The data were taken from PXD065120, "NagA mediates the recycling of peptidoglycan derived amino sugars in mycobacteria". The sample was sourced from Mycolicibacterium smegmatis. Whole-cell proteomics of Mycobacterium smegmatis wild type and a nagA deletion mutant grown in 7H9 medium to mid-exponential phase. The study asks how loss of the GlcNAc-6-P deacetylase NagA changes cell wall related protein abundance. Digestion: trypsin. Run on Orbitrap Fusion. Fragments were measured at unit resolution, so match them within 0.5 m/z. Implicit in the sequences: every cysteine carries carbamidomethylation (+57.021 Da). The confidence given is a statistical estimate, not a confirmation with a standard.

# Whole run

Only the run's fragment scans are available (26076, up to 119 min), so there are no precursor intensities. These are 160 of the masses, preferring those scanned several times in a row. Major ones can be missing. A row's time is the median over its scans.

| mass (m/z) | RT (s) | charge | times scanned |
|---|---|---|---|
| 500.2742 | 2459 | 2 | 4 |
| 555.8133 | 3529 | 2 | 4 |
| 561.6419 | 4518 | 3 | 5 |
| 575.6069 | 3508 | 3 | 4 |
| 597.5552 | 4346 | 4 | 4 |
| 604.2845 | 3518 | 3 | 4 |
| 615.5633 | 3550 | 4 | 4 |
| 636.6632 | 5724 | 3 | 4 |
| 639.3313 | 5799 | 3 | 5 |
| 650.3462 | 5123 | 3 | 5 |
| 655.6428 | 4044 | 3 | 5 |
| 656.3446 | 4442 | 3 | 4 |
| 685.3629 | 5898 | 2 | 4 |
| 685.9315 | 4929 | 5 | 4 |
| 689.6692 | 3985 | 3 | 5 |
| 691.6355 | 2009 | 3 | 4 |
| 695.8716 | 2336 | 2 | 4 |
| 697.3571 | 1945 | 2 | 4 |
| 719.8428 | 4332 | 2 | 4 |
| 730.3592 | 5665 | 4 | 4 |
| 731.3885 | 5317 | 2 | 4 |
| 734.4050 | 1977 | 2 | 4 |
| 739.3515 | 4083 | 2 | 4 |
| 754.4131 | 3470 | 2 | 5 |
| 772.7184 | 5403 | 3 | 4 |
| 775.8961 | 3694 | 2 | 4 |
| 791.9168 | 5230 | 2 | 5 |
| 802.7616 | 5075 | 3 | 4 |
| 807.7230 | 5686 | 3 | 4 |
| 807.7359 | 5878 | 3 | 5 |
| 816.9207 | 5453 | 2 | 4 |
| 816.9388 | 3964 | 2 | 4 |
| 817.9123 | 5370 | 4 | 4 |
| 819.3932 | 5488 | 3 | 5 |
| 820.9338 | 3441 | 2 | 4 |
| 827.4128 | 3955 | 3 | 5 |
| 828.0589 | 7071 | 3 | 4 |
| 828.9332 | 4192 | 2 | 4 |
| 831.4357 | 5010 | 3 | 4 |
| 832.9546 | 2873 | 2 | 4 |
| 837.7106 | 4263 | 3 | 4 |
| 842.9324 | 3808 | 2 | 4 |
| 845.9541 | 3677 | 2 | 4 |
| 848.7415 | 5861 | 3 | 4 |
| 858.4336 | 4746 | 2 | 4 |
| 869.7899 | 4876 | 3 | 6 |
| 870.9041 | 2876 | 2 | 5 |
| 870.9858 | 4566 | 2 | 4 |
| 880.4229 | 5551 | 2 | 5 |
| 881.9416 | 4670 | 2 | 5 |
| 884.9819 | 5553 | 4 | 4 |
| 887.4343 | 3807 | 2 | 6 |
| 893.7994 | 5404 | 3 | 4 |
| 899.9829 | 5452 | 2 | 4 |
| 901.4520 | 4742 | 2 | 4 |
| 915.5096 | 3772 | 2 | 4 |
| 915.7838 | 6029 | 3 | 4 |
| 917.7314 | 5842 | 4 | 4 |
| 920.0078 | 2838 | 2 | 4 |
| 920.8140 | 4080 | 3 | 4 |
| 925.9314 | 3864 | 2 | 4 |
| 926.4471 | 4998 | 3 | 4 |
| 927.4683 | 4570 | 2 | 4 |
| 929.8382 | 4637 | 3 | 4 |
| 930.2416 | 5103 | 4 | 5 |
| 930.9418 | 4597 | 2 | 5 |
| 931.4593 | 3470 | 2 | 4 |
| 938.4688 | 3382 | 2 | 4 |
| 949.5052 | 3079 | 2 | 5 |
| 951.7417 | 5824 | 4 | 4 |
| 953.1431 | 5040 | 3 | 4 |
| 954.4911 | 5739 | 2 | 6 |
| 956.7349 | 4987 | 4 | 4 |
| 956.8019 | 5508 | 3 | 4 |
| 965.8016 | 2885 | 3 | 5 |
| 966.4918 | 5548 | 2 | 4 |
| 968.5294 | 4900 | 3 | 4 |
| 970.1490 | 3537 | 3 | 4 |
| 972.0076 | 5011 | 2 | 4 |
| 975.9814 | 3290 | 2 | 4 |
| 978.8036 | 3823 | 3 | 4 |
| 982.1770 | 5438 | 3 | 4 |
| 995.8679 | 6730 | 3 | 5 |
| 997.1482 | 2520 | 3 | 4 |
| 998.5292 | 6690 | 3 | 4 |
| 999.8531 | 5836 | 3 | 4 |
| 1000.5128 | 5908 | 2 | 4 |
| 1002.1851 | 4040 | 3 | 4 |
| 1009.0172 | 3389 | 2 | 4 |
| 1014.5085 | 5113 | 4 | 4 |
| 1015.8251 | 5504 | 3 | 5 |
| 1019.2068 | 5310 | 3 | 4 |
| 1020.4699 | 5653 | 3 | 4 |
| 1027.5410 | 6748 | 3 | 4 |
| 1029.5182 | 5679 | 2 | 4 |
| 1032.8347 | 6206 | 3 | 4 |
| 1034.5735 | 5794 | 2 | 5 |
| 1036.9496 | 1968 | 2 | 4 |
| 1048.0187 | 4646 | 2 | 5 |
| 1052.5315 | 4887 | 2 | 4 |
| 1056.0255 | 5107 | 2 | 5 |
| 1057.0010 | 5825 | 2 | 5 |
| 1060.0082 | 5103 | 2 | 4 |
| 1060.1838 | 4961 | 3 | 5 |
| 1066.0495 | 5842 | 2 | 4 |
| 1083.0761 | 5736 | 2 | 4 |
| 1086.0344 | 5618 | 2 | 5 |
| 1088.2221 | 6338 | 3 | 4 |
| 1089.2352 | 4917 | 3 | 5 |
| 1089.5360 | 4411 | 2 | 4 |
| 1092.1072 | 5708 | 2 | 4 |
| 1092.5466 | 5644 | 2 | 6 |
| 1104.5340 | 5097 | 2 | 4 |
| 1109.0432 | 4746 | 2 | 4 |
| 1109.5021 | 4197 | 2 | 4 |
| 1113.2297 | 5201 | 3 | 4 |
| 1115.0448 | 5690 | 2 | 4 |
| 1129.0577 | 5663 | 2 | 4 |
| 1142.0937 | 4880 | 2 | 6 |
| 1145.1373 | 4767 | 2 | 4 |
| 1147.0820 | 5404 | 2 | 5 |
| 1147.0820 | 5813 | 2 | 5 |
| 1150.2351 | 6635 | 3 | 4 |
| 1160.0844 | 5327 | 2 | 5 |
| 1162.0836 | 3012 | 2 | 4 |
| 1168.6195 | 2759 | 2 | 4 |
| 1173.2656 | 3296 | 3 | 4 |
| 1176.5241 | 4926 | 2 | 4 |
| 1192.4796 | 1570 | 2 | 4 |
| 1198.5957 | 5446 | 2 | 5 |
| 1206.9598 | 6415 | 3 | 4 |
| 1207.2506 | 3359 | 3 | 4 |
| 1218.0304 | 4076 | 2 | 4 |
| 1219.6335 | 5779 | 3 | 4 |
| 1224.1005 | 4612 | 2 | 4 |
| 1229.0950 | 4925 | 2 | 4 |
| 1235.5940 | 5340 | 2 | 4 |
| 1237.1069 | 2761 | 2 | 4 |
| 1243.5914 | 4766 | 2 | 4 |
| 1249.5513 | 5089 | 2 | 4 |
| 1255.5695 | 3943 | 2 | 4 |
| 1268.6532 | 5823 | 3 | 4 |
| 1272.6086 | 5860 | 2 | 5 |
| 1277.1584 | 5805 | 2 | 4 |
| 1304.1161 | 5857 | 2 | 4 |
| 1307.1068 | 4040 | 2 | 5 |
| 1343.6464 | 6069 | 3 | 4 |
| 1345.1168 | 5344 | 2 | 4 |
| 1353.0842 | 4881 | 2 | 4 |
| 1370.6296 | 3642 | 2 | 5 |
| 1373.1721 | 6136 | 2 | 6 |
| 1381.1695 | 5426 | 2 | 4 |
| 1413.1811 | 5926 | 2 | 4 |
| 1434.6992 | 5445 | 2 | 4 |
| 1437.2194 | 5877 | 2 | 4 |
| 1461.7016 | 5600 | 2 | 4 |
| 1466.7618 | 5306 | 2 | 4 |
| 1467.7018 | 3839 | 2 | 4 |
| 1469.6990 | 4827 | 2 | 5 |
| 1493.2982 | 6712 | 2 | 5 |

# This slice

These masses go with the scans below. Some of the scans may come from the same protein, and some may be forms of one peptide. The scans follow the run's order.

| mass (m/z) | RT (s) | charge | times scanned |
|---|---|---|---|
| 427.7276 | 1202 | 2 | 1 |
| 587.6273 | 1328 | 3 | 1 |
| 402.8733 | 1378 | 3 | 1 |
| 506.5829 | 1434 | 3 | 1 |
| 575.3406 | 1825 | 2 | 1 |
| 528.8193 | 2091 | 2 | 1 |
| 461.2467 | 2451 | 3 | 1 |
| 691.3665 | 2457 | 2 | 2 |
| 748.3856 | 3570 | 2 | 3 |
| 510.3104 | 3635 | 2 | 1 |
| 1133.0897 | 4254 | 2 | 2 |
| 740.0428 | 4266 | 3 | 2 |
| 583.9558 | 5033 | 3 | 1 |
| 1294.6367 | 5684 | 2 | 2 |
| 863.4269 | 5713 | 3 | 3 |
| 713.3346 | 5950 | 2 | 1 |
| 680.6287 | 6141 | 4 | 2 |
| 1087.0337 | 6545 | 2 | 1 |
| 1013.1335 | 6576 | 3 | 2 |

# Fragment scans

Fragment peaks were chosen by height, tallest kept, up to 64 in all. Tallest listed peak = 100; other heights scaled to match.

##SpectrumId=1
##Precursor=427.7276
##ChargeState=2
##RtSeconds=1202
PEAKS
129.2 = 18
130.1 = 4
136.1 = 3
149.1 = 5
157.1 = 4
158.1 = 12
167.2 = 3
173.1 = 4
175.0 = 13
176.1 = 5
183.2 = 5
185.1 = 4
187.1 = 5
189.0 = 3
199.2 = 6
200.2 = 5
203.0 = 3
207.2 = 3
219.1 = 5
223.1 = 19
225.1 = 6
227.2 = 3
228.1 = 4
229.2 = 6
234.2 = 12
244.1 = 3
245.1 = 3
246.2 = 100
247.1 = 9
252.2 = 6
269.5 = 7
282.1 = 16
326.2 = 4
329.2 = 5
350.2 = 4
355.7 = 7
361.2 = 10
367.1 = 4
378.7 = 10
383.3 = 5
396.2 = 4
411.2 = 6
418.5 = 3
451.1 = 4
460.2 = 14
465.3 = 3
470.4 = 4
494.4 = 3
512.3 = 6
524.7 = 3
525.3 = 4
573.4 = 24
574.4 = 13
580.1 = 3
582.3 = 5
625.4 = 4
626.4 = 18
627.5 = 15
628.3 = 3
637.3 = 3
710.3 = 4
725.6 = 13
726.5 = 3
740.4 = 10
Putative IDs: {"GSHLVDAR": 0.99}
Fragment ions: {"246.2": "y2", "573.4": "y5", "282.1": "b3", "460.2": "y4", "175.0": "y1", "158.1": "y1-NH3", "361.2": "y3", "229.2": "y2-NH3", "157.1": "y1-H2O", "228.1": "y2-H2O", "710.3": "y6", "494.4": "b5"}

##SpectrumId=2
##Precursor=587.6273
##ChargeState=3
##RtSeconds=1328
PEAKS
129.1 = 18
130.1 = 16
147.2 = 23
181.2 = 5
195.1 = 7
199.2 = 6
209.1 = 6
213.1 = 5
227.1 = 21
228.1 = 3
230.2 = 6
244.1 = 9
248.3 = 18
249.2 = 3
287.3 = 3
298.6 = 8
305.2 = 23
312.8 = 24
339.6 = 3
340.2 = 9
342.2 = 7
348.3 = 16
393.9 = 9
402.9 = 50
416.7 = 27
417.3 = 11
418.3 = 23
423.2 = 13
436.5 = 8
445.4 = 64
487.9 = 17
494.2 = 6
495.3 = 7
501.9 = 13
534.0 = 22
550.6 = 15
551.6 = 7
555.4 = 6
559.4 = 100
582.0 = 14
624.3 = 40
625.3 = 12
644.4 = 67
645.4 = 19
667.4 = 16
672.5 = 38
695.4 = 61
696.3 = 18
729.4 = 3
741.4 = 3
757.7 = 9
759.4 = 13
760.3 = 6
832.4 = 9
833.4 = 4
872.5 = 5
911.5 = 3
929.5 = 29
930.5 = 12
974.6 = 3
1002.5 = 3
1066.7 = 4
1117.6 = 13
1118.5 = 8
Putative IDs: {"SRHNEAHGIDPELGTK": 0.99}
Fragment ions: {"559.4": "b10(2+)", "644.4": "y6", "445.4": "b8(2+)", "695.4": "b6", "624.3": "b5", "672.5": "b12(2+)", "929.5": "y9", "416.7": "b7(2+)", "312.8": "b5(2+)", "147.2": "y1", "305.2": "y3", "418.3": "y4", "534.0": "y10(2+)", "227.1": "b2-NH3", "645.4": "y6 iso1", "248.3": "y2 or b4(2+)", "696.3": "b6 iso1", "129.1": "y1-H2O", "348.3": "b6(2+)", "667.4": "a6", "582.0": "prec-H2O(3+)", "423.2": "y12(3+)", "759.4": "y7", "1117.6": "b10", "501.9": "b9(2+)", "930.5": "y9 iso1", "625.3": "b5 iso1", "757.7": "b14(2+)", "244.1": "b2", "832.4": "b7", "1118.5": "b10 iso1", "495.3": "b4", "760.3": "y7 iso1", "230.2": "y2-H2O", "872.5": "y8", "833.4": "b7 iso1", "1066.7": "y10", "741.4": "y7-H2O", "1002.5": "b9", "287.3": "y3-H2O"}

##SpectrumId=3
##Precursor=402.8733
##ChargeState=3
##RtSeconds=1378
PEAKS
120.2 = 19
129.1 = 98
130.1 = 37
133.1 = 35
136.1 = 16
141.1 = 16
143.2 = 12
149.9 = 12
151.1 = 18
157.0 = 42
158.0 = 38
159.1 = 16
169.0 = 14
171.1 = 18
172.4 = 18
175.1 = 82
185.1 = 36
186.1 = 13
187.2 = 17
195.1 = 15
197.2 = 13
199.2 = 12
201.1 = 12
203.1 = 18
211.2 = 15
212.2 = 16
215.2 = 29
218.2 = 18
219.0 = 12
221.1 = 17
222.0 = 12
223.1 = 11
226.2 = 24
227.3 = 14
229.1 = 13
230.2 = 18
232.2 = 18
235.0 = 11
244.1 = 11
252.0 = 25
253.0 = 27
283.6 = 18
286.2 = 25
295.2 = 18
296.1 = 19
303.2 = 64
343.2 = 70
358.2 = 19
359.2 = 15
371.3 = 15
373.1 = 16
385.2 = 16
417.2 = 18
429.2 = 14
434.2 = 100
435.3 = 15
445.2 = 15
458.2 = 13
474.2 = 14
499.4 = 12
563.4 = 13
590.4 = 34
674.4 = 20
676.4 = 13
Putative IDs: {"KTQVCGVMAGR": 0.99}
Fragment ions: {"434.2": "y4", "175.1": "y1", "303.2": "y3", "157.0": "y1-H2O", "590.4": "y6", "286.2": "y3-NH3", "674.4": "b6", "358.2": "b3", "230.2": "b2", "232.2": "y2", "212.2": "b2-H2O", "435.3": "y4 iso1", "229.1": "b4(2+)"}

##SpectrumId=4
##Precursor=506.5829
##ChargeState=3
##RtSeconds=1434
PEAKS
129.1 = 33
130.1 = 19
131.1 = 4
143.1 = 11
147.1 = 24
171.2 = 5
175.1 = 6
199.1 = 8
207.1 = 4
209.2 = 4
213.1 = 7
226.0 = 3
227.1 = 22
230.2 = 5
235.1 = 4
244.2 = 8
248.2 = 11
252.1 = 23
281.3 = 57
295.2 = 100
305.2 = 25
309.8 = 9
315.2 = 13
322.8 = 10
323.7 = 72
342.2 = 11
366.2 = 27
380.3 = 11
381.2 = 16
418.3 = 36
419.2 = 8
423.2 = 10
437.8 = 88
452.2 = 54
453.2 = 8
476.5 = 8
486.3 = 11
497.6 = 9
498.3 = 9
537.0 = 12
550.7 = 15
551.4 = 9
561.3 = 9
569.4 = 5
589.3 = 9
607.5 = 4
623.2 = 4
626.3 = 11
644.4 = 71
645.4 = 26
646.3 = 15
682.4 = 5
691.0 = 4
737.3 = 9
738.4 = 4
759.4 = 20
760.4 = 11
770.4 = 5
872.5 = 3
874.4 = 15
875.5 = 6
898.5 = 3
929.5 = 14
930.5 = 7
Compared with scan 2, this peptide measures about 243.13 Da lighter. Recurring here: that scan's y1, y3, y4, y6, y8 and y9. Shifted by that mass, divided by the ion's charge: scan 2's b4 to 252.1 (b2 here), b5 to 381.2 (b3 here), b6 to 452.2 (b4 here), b7 to 589.3 (b5 here), b7(2+) to 295.2 (b5(2+) here).
Putative IDs: {"HNEAHGIDPELGTK": 0.99}
Fragment ions: {"295.2": "b5(2+)", "437.8": "b8(2+)", "323.7": "b6(2+)", "644.4": "y6", "452.2": "b4", "418.3": "y4", "129.1": "y1-H2O", "645.4": "y6 iso1", "305.2": "y3", "147.1": "y1", "252.1": "b2", "759.4": "y7 or b7", "381.2": "b3", "550.7": "b10(2+)", "874.4": "b8", "929.5": "y9", "248.2": "y2", "626.3": "y6-H2O", "380.3": "y7(2+) or b7(2+)", "486.3": "b9(2+)", "322.8": "y6(2+)", "561.3": "a5", "589.3": "b5", "453.2": "b4 iso1", "419.2": "y4 iso1", "930.5": "y9 iso1", "875.5": "b8 iso1", "230.2": "y2-H2O", "569.4": "y11(2+)", "235.1": "b2-NH3", "607.5": "b11(2+)", "691.0": "y13(2+)", "872.5": "y8"}

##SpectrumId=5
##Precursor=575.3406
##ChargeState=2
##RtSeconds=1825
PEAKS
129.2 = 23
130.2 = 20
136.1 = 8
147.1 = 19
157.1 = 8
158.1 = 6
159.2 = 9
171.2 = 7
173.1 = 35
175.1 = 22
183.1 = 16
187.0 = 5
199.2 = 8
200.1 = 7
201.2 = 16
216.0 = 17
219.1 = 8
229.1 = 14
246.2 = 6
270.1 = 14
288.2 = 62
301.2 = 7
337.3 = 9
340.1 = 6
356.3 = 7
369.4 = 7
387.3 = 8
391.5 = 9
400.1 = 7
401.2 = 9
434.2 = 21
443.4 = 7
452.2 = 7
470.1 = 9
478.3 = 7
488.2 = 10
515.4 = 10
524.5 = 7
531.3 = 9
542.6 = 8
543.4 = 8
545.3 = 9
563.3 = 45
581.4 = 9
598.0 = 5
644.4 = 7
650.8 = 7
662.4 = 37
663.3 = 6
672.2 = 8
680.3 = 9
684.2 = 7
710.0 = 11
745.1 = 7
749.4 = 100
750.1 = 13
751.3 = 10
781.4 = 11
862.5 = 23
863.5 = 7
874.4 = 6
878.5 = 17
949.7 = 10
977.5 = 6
Putative IDs: {"VTAPTVVIHGR": 0.99}
Fragment ions: {"173.1": "a2", "175.1": "y1", "878.5": "y8", "183.1": "b2-H2O", "201.2": "b2", "781.4": "y7 or b8", "488.2": "b10(2+)", "949.7": "y9", "391.5": "y7(2+)", "680.3": "y6", "470.1": "b5", "581.4": "y5", "157.1": "y1-H2O", "452.2": "b5-H2O"}

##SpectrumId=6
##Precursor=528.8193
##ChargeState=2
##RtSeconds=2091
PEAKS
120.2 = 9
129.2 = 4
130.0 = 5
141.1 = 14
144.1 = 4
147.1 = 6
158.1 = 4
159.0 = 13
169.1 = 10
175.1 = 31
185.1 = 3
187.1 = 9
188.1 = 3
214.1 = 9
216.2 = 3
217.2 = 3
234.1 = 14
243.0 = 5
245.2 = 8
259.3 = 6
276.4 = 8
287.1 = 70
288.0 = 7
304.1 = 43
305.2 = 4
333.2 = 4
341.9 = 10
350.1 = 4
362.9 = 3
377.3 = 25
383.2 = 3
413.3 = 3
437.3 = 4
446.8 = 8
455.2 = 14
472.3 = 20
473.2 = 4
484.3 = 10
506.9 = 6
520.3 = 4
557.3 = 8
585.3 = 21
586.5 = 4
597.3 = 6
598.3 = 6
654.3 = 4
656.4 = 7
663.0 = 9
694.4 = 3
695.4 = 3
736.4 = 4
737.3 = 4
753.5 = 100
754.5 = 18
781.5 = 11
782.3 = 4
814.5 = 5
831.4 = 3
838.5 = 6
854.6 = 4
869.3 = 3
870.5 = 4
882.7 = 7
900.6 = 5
Putative IDs: {"FRPALPVTR": 0.99}
Fragment ions: {"753.5": "y7", "287.1": "b2-NH3", "304.1": "b2", "175.1": "y1", "377.3": "y7(2+)", "585.3": "y5 or b5", "472.3": "y4 or b4", "754.5": "y7 iso1", "781.5": "b7", "341.9": "b6(2+)", "276.4": "y2 or a2", "557.3": "a5", "656.4": "y6", "158.1": "y1-NH3", "736.4": "y7-NH3", "782.3": "b7 iso1", "854.6": "a8", "383.2": "b3-H2O"}

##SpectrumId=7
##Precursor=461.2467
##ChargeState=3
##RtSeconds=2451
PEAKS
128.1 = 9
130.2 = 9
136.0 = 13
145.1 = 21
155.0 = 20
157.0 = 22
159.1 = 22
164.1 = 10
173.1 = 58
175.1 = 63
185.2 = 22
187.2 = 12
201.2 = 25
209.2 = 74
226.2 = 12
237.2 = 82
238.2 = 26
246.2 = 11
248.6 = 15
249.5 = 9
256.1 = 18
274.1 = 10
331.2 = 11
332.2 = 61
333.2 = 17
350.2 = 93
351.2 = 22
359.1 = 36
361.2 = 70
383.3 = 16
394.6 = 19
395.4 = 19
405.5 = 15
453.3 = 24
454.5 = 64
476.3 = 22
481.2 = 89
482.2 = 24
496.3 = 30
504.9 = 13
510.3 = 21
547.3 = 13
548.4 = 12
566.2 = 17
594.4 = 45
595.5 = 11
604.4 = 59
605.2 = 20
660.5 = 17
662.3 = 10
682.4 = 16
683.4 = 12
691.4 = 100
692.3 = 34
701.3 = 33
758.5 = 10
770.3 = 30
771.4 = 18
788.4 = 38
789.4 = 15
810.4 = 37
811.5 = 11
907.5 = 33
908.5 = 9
Putative IDs: {"HVIMLPSGADSVR": 0.99}
Fragment ions: {"691.4": "y7 or b6", "350.2": "b3", "481.2": "b4", "237.2": "b2", "209.2": "a2", "361.2": "y3", "175.1": "y1", "332.2": "b3-H2O", "604.4": "y6 or b12(2+)", "594.4": "b5", "788.4": "y8", "482.2": "b4 iso1", "453.3": "a4", "351.2": "b3 iso1", "476.3": "y4", "394.6": "y8(2+)", "789.4": "y8 iso1", "547.3": "y5", "595.5": "b5 iso1", "274.1": "y2 or y5(2+)"}

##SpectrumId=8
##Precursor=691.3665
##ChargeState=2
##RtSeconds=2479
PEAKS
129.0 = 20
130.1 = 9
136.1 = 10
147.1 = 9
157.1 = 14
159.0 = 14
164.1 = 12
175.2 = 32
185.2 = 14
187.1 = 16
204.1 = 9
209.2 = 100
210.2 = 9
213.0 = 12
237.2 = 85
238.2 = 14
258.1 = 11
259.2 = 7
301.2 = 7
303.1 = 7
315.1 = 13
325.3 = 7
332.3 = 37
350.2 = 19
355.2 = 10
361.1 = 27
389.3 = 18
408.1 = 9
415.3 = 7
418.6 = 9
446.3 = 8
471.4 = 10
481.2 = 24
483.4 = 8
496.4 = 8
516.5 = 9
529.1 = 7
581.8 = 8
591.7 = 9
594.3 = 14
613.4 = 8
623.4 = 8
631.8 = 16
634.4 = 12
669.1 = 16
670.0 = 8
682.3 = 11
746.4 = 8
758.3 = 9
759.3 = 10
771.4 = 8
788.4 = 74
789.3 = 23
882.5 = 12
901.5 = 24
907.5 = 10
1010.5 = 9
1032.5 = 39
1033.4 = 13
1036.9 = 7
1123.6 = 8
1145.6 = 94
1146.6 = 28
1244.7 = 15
The same neutral mass as scan 7, at another charge and at about the same time. The peaks in common include that scan's b2, b3, b4, b5, y1, y3 and y8.
Putative IDs: {"HVIMLPSGADSVR": 0.99}
Fragment ions: {"209.2": "a2", "1145.6": "y11", "237.2": "b2", "788.4": "y8", "1032.5": "y10", "332.3": "b3-H2O", "175.2": "y1", "1146.6": "y11 iso1", "361.1": "y3", "481.2": "b4", "901.5": "y9", "789.3": "y8 iso1", "350.2": "b3", "1244.7": "y12", "594.3": "b5", "157.1": "y1-H2O", "1033.4": "y10 iso1", "682.3": "prec-H2O(2+)", "771.4": "y8-NH3", "303.1": "y6(2+)"}

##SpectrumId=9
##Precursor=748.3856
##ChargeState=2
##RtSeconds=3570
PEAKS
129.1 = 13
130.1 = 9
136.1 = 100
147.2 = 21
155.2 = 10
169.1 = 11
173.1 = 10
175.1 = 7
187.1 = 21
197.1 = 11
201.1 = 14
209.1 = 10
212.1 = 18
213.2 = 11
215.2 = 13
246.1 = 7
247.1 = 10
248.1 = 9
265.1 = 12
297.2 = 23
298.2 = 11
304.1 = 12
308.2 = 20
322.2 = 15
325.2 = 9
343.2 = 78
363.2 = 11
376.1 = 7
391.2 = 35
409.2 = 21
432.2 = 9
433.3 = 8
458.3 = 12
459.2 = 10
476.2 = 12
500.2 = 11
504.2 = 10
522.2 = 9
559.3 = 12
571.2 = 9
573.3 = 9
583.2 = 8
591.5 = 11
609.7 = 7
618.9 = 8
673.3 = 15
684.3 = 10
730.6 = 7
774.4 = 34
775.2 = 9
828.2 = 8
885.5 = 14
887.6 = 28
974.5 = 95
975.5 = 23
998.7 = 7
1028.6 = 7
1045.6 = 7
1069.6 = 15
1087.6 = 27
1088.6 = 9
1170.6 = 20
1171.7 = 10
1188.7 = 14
Putative IDs: {"SGYTLSLTNTDPVK": 0.99}
Fragment ions: {"136.1": "Y immonium", "974.5": "y9", "343.2": "y3", "391.2": "b4-H2O", "774.4": "y7", "887.6": "y8", "1087.6": "y10", "975.5": "y9 iso1", "409.2": "b4", "147.2": "y1", "308.2": "b3", "1170.6": "y11-H2O", "673.3": "y6", "1069.6": "y10-H2O", "1188.7": "y11", "129.1": "y1-H2O", "458.3": "y4", "559.3": "y5", "504.2": "b5-H2O", "1171.7": "y11-H2O iso1", "522.2": "b5", "1088.6": "y10 iso1", "775.2": "y7 iso1", "325.2": "y3-H2O", "246.1": "y2"}

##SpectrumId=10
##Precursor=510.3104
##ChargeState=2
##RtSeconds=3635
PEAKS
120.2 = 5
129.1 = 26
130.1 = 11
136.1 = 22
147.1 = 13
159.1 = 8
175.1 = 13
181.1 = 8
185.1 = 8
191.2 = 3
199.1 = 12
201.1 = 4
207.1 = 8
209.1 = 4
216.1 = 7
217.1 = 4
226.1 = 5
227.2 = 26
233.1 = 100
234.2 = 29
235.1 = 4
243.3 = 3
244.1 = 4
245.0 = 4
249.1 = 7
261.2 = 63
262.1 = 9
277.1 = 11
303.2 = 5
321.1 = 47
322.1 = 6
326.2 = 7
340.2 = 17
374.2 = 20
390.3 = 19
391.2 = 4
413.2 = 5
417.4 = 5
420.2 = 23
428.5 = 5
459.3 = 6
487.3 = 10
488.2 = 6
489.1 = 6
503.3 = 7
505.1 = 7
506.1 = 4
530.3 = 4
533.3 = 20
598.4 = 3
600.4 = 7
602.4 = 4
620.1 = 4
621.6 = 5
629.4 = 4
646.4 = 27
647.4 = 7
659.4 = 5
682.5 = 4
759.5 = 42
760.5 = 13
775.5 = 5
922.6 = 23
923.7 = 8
Putative IDs: {"FITSPTLLK": 0.95}
Fragment ions: {"233.1": "a2", "261.2": "b2", "759.5": "y7", "129.1": "y1-H2O", "147.1": "y1", "629.4": "b6-H2O"}

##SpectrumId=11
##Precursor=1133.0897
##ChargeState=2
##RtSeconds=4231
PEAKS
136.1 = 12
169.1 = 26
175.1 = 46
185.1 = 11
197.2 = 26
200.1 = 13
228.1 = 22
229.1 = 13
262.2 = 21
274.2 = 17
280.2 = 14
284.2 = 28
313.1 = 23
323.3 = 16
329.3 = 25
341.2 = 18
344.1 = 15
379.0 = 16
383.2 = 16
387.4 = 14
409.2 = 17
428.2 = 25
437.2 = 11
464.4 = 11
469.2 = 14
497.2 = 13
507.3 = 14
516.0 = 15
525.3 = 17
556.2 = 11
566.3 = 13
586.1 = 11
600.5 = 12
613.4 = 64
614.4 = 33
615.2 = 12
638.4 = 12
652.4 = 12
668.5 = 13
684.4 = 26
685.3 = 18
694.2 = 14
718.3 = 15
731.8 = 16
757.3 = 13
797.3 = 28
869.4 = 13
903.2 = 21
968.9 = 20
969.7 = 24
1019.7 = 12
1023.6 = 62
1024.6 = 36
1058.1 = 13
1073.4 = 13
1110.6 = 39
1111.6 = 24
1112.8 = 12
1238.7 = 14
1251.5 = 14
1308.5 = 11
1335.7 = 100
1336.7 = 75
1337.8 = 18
Putative IDs: {"LNTPVSGSSSPGASPELAPELVR": 0.99}
Fragment ions: {"1335.7": "y13", "1336.7": "y13 iso1", "613.4": "y5", "1023.6": "y9", "175.1": "y1", "1110.6": "y10", "1024.6": "y9 iso1", "614.4": "y5 iso1", "684.4": "y6", "329.3": "b3", "1111.6": "y10 iso1", "228.1": "b2", "274.2": "y2", "525.3": "b5", "409.2": "b4-NH3", "387.4": "y3", "507.3": "b5-H2O", "1238.7": "y12", "668.5": "y13(2+)", "200.1": "a2", "652.4": "b7-NH3", "1019.7": "y21(2+)"}

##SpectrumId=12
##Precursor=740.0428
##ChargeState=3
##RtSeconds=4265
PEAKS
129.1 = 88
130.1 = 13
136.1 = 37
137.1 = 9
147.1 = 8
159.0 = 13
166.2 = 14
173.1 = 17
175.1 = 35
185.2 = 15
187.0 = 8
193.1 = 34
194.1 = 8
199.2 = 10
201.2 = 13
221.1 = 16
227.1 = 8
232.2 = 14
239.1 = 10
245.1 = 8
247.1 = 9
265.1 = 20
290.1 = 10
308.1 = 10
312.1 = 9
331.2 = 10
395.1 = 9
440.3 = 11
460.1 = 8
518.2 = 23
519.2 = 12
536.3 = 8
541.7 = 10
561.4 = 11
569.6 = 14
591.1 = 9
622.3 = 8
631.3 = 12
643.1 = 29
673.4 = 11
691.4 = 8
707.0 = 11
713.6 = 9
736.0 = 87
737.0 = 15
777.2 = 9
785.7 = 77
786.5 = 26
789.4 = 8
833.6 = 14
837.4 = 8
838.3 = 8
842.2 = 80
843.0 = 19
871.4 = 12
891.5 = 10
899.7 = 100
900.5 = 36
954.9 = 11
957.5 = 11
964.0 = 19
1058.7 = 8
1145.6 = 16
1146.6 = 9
Putative IDs: {"EYKDIVGQFSYVVETERR": 0.99}
Fragment ions: {"899.7": "y15(2+)", "736.0": "y12(2+)", "842.2": "y14(2+)", "785.7": "y13(2+)", "136.1": "Y immonium", "175.1": "y1", "518.2": "b4-H2O or y13-H2O(3+)", "265.1": "a2", "964.0": "y16(2+)", "166.2": "y2(2+)", "631.3": "b5-H2O", "673.4": "y5-NH3", "561.4": "y4", "331.2": "y2", "536.3": "b4", "789.4": "y6", "460.1": "y3"}

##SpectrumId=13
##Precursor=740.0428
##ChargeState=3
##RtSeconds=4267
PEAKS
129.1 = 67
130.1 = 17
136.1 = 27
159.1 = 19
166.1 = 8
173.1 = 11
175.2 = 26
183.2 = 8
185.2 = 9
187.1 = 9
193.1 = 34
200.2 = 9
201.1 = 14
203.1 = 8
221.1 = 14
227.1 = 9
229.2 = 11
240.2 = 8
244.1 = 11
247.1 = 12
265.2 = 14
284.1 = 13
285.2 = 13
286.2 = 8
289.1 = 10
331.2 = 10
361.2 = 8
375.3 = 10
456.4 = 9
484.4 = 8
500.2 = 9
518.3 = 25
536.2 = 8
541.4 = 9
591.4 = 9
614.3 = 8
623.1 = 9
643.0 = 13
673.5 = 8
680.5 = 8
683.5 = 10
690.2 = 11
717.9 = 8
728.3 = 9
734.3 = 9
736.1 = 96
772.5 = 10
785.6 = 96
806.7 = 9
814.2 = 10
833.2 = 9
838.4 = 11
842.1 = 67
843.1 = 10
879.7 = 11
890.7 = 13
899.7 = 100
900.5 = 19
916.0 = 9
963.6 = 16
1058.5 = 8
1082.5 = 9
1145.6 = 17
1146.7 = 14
Same precursor as scan 12 and at about the same time. The peaks in common include scan 12's y1, y2, y2(2+), y12(2+), y13(2+), y14(2+), y15(2+) and y16(2+).
Putative IDs: {"EYKDIVGQFSYVVETERR": 0.99}
Fragment ions: {"899.7": "y15(2+)", "785.6": "y13(2+)", "736.1": "y12(2+)", "842.1": "y14(2+)", "136.1": "Y immonium", "175.2": "y1", "963.6": "y16(2+)", "265.2": "a2", "331.2": "y2", "734.3": "prec-H2O(3+)", "166.1": "y2(2+)", "536.2": "b4"}

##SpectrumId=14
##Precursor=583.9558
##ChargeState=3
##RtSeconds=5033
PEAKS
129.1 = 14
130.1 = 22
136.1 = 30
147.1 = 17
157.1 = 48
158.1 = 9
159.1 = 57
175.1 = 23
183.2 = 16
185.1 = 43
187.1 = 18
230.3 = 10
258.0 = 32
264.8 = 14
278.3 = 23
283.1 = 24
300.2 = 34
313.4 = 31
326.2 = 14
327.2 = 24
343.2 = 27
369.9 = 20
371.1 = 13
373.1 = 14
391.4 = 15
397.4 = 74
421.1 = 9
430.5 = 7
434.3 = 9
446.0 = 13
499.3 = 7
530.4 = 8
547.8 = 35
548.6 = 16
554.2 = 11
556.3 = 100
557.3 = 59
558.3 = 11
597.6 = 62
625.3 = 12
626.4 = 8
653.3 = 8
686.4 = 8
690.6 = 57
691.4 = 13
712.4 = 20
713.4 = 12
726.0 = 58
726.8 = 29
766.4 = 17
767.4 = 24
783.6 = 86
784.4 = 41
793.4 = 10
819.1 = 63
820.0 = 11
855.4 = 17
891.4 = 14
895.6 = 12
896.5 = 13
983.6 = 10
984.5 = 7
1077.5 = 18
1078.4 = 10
Putative IDs: {"LADAWVWDMYRPAR": 0.99}
Fragment ions: {"783.6": "y12(2+)", "397.4": "y6(2+)", "819.1": "y13(2+)", "597.6": "y9(2+)", "726.0": "y11(2+)", "690.6": "y10(2+)", "159.1": "W immonium", "157.1": "a2 or y1-H2O", "185.1": "b2", "547.8": "y8(2+)", "300.2": "b3", "136.1": "Y immonium", "343.2": "y3", "175.1": "y1", "1077.5": "y8-NH3", "326.2": "y3-NH3", "891.4": "y7-NH3", "793.4": "y6", "1078.4": "y8-NH3 iso1", "499.3": "y4"}

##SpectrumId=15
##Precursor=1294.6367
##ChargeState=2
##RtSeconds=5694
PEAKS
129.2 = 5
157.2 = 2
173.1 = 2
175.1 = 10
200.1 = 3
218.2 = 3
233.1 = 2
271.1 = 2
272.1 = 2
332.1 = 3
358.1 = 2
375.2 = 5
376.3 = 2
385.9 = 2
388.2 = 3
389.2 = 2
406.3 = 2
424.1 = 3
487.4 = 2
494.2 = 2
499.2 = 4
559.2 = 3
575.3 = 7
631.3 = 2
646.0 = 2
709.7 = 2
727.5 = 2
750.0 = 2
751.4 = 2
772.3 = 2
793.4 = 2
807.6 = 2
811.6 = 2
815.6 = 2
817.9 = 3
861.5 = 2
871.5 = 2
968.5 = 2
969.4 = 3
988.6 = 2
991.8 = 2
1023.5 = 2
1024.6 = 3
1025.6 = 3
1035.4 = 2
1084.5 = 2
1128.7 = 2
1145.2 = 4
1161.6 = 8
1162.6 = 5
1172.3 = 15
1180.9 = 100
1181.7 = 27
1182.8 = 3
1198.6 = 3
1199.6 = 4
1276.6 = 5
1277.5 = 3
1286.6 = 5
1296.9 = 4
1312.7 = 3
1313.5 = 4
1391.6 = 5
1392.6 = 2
Putative IDs: {"IDAPYVRPGLDDDAMAALEAESLR": 0.90}
Fragment ions: {"1180.9": "y22(2+)", "175.1": "y1", "1161.6": "y11", "575.3": "y5", "1162.6": "y11 iso1", "375.2": "y3", "1391.6": "y13", "1276.6": "y12", "1145.2": "y21(2+)", "969.4": "b9", "1277.5": "y12 iso1", "1312.7": "b12", "631.3": "a6", "871.5": "y8-NH3", "272.1": "a3", "1392.6": "y13 iso1"}

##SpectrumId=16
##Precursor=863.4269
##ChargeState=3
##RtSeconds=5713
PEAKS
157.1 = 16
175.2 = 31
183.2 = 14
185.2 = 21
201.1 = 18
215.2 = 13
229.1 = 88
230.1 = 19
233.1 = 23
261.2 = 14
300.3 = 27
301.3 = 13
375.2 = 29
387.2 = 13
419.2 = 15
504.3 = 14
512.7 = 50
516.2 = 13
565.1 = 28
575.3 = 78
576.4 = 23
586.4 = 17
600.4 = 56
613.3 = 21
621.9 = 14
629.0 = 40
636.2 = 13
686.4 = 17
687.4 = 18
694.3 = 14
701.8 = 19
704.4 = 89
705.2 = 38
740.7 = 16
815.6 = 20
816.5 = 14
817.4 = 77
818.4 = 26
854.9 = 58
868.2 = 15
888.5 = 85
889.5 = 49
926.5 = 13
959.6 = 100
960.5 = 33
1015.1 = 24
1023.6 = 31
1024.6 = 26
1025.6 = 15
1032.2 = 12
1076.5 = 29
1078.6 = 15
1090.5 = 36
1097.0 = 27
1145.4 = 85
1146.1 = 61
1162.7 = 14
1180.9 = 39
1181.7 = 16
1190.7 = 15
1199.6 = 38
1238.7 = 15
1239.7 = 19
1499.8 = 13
The same neutral mass as scan 15, in a different charge state and at about the same time. Shared peaks include that scan's y1, y3, y5, y21(2+) and y22(2+).
Putative IDs: {"IDAPYVRPGLDDDAMAALEAESLR": 0.99}
Fragment ions: {"959.6": "y9", "704.4": "y6", "229.1": "b2", "888.5": "y8", "1145.4": "y21(2+)", "575.3": "y5", "817.4": "y7", "889.5": "y8 iso1", "1180.9": "y22(2+)", "705.2": "y6 iso1", "1090.5": "y10", "960.5": "y9 iso1", "175.2": "y1", "375.2": "y3", "300.3": "b3", "1097.0": "y20(2+)", "818.4": "y7 iso1", "1015.1": "y19(2+)", "576.4": "y5 iso1", "815.6": "b15(2+) or b7", "201.1": "a2", "687.4": "y13-H2O(2+) or y6-NH3", "686.4": "y6-H2O", "157.1": "y1-H2O", "504.3": "y4"}

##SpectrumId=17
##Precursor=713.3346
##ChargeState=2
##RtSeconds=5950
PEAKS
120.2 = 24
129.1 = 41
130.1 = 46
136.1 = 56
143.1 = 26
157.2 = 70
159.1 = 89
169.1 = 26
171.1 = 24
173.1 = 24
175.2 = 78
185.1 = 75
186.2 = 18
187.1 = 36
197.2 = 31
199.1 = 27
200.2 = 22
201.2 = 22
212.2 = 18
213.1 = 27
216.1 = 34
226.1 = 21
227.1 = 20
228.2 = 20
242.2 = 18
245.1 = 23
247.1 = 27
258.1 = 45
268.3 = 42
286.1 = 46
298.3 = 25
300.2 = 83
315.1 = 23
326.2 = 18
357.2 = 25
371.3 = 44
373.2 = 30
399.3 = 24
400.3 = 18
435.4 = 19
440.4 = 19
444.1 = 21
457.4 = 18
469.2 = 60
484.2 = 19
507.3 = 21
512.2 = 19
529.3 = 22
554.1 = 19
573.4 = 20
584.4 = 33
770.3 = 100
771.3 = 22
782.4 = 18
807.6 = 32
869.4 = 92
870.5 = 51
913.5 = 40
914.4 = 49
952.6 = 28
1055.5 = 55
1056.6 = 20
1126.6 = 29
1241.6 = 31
Compared with scan 14, this peptide measures about 324.19 Da lighter. Recurring here: scan 14's b2, b3 and y1. Shifted by that mass, divided by the ion's charge: scan 14's y6 to 469.2 (y3 here), y9(2+) to 435.4 (y6(2+) here).
Putative IDs: {"LADAWVWDMYR": 0.99}
Fragment ions: {"770.3": "y5", "869.4": "y6", "159.1": "W immonium", "300.2": "b3", "175.2": "y1", "185.1": "b2", "157.2": "a2", "469.2": "y3", "136.1": "Y immonium", "1055.5": "y7", "870.5": "y6 iso1", "371.3": "b4", "584.4": "y4", "1241.6": "y9", "1126.6": "y8", "771.3": "y5 iso1", "529.3": "a5", "1056.6": "y7 iso1", "435.4": "y6(2+)"}

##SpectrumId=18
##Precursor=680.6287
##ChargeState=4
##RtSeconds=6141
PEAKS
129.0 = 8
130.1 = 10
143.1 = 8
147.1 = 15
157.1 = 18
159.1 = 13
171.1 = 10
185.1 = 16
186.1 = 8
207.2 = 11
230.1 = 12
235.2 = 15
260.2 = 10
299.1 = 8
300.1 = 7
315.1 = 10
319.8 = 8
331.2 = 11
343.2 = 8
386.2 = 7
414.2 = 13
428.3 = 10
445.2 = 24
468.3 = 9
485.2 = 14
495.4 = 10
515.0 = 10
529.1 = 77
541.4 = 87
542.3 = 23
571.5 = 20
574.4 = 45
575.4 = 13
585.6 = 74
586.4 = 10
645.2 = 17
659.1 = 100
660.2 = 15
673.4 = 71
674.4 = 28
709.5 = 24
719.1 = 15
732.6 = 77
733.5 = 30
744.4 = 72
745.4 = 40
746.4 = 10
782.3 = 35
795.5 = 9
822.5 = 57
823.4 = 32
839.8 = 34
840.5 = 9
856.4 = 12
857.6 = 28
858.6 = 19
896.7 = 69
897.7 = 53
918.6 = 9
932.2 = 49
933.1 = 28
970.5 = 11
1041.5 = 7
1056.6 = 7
Putative IDs: {"RVLGDPALPHLFFVDGGALAVENALK": 0.99}
Fragment ions: {"659.1": "b12(2+)", "541.4": "b5", "529.1": "b10(2+)", "732.6": "b13(2+)", "585.6": "b11(2+)", "744.4": "y7", "673.4": "y6", "896.7": "b17(2+)", "822.5": "b8", "932.2": "b18(2+)", "574.4": "y5", "745.4": "y7 iso1", "782.3": "b14(2+)", "839.8": "b15(2+)", "823.4": "b8 iso1", "857.6": "y8", "674.4": "y6 iso1", "709.5": "b7", "445.2": "y4", "542.3": "b5 iso1", "858.6": "y8 iso1", "185.1": "b3(2+)", "147.1": "y1", "575.4": "y5 iso1", "331.2": "y3", "428.3": "y4-NH3", "260.2": "y2", "130.1": "y1-NH3", "319.8": "b6(2+)", "1056.6": "b10", "1041.5": "y20(2+)"}

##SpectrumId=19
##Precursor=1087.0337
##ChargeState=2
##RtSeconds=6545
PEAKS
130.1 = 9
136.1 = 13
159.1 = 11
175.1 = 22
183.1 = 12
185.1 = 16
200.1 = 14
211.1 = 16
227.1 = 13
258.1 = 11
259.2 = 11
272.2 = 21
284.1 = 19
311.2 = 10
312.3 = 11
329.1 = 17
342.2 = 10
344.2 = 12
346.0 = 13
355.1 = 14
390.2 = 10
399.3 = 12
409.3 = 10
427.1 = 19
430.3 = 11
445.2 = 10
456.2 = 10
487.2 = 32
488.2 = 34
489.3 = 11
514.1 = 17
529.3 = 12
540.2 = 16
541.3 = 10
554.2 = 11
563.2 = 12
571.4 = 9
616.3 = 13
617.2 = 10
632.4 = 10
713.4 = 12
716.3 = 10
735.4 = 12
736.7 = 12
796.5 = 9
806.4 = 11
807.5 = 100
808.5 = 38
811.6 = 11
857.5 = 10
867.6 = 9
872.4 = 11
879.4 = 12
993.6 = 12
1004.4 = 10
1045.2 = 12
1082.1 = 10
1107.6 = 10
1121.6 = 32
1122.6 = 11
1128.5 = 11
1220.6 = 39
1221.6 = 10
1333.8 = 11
Putative IDs: {"FYADDDLIVGAADPFQLFR": 0.90}
Fragment ions: {"807.5": "y6", "1220.6": "y11", "808.5": "y6 iso1", "1121.6": "y10", "175.1": "y1", "136.1": "Y immonium", "993.6": "y8", "1122.6": "y10 iso1", "1333.8": "y12", "311.2": "b2", "1221.6": "y11 iso1"}

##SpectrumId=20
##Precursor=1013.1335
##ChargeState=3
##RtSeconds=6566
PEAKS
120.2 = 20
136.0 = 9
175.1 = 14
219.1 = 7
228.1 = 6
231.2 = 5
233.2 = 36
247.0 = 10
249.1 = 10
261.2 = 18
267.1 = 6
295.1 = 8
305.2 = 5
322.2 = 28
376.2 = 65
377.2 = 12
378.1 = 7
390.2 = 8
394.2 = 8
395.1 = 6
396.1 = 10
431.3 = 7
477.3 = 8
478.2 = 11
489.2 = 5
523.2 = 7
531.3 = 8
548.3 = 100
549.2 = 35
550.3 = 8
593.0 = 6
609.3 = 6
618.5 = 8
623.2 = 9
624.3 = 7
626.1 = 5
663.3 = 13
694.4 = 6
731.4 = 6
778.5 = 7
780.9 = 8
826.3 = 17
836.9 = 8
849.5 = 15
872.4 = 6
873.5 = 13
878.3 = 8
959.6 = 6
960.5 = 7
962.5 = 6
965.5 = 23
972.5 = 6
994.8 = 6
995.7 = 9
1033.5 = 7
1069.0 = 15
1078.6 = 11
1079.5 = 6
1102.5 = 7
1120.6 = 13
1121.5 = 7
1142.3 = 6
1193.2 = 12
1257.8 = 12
Putative IDs: {"FLDMFTFFASSALGMNHSALADDPEFR": 0.99}
Fragment ions: {"548.3": "y4", "376.2": "b3", "233.2": "a2", "549.2": "y4 iso1", "322.2": "y2", "120.2": "F immonium", "261.2": "b2", "1069.0": "y20(2+)", "849.5": "y7", "175.1": "y1", "663.3": "y5", "1120.6": "y10 or b9", "1257.8": "y11 or y23-NH3(2+)", "377.2": "b3 iso1", "836.9": "y15(2+)", "531.3": "y4-NH3", "778.5": "y6", "1033.5": "y9", "872.4": "y16(2+)", "962.5": "y8", "1142.3": "y21(2+)", "305.2": "y2-NH3", "489.2": "b4-H2O"}

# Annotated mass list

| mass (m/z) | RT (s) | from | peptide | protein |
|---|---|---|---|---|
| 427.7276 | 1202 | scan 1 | GSHLVDAR | lat |
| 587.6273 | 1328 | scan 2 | SRHNEAHGIDPELGTK | lat |
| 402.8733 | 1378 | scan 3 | KTQVCGVMAGR | lat |
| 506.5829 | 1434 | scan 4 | HNEAHGIDPELGTK | lat |
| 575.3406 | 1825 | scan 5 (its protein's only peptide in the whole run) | VTAPTVVIHGR | Hydrolase, alpha/beta fold family protein (A0QS51) (rests on one peptide) |
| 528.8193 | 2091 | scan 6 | FRPALPVTR | lat |
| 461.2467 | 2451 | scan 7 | HVIMLPSGADSVR | lat |
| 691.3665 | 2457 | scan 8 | HVIMLPSGADSVR | lat |
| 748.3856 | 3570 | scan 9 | SGYTLSLTNTDPVK | lat |
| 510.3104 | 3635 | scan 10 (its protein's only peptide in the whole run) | FITSPTLLK | embA (rests on one peptide) |
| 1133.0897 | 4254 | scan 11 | LNTPVSGSSSPGASPELAPELVR | lat |
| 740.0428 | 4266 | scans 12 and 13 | EYKDIVGQFSYVVETERR | DUF2469 family protein (I7FBG0) |
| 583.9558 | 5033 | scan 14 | LADAWVWDMYRPAR | DUF2469 family protein (I7FBG0) |
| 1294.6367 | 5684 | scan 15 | IDAPYVRPGLDDDAMAALEAESLR | lat |
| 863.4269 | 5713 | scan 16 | IDAPYVRPGLDDDAMAALEAESLR | lat |
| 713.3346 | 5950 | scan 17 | LADAWVWDMYR | DUF2469 family protein (I7FBG0) |
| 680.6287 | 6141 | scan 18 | RVLGDPALPHLFFVDGGALAVENALK | lat |
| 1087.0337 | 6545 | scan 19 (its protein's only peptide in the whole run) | FYADDDLIVGAADPFQLFR | L-rhamnose isomerase (I7G3K2) (rests on one peptide) |
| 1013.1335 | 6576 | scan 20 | FLDMFTFFASSALGMNHSALADDPEFR | lat |

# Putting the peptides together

- Scans 1, 2, 3, 4, 6, 7, 8, 9, 11, 15, 16, 18 and 20: 11 peptides of L-lysine-epsilon aminotransferase (lat, I7FH82). These scans cover residues 5-27, 50-57, 62-88, 118-143, 150-165, 177-190, 202-225, 307-317 and 416-437 of its 454 residues.
- Scans 12, 13, 14 and 17: 3 peptides of DUF2469 family protein (MSMEI_2382, I7FBG0). These scans cover residues 20-37 and 61-74 of its 101 residues.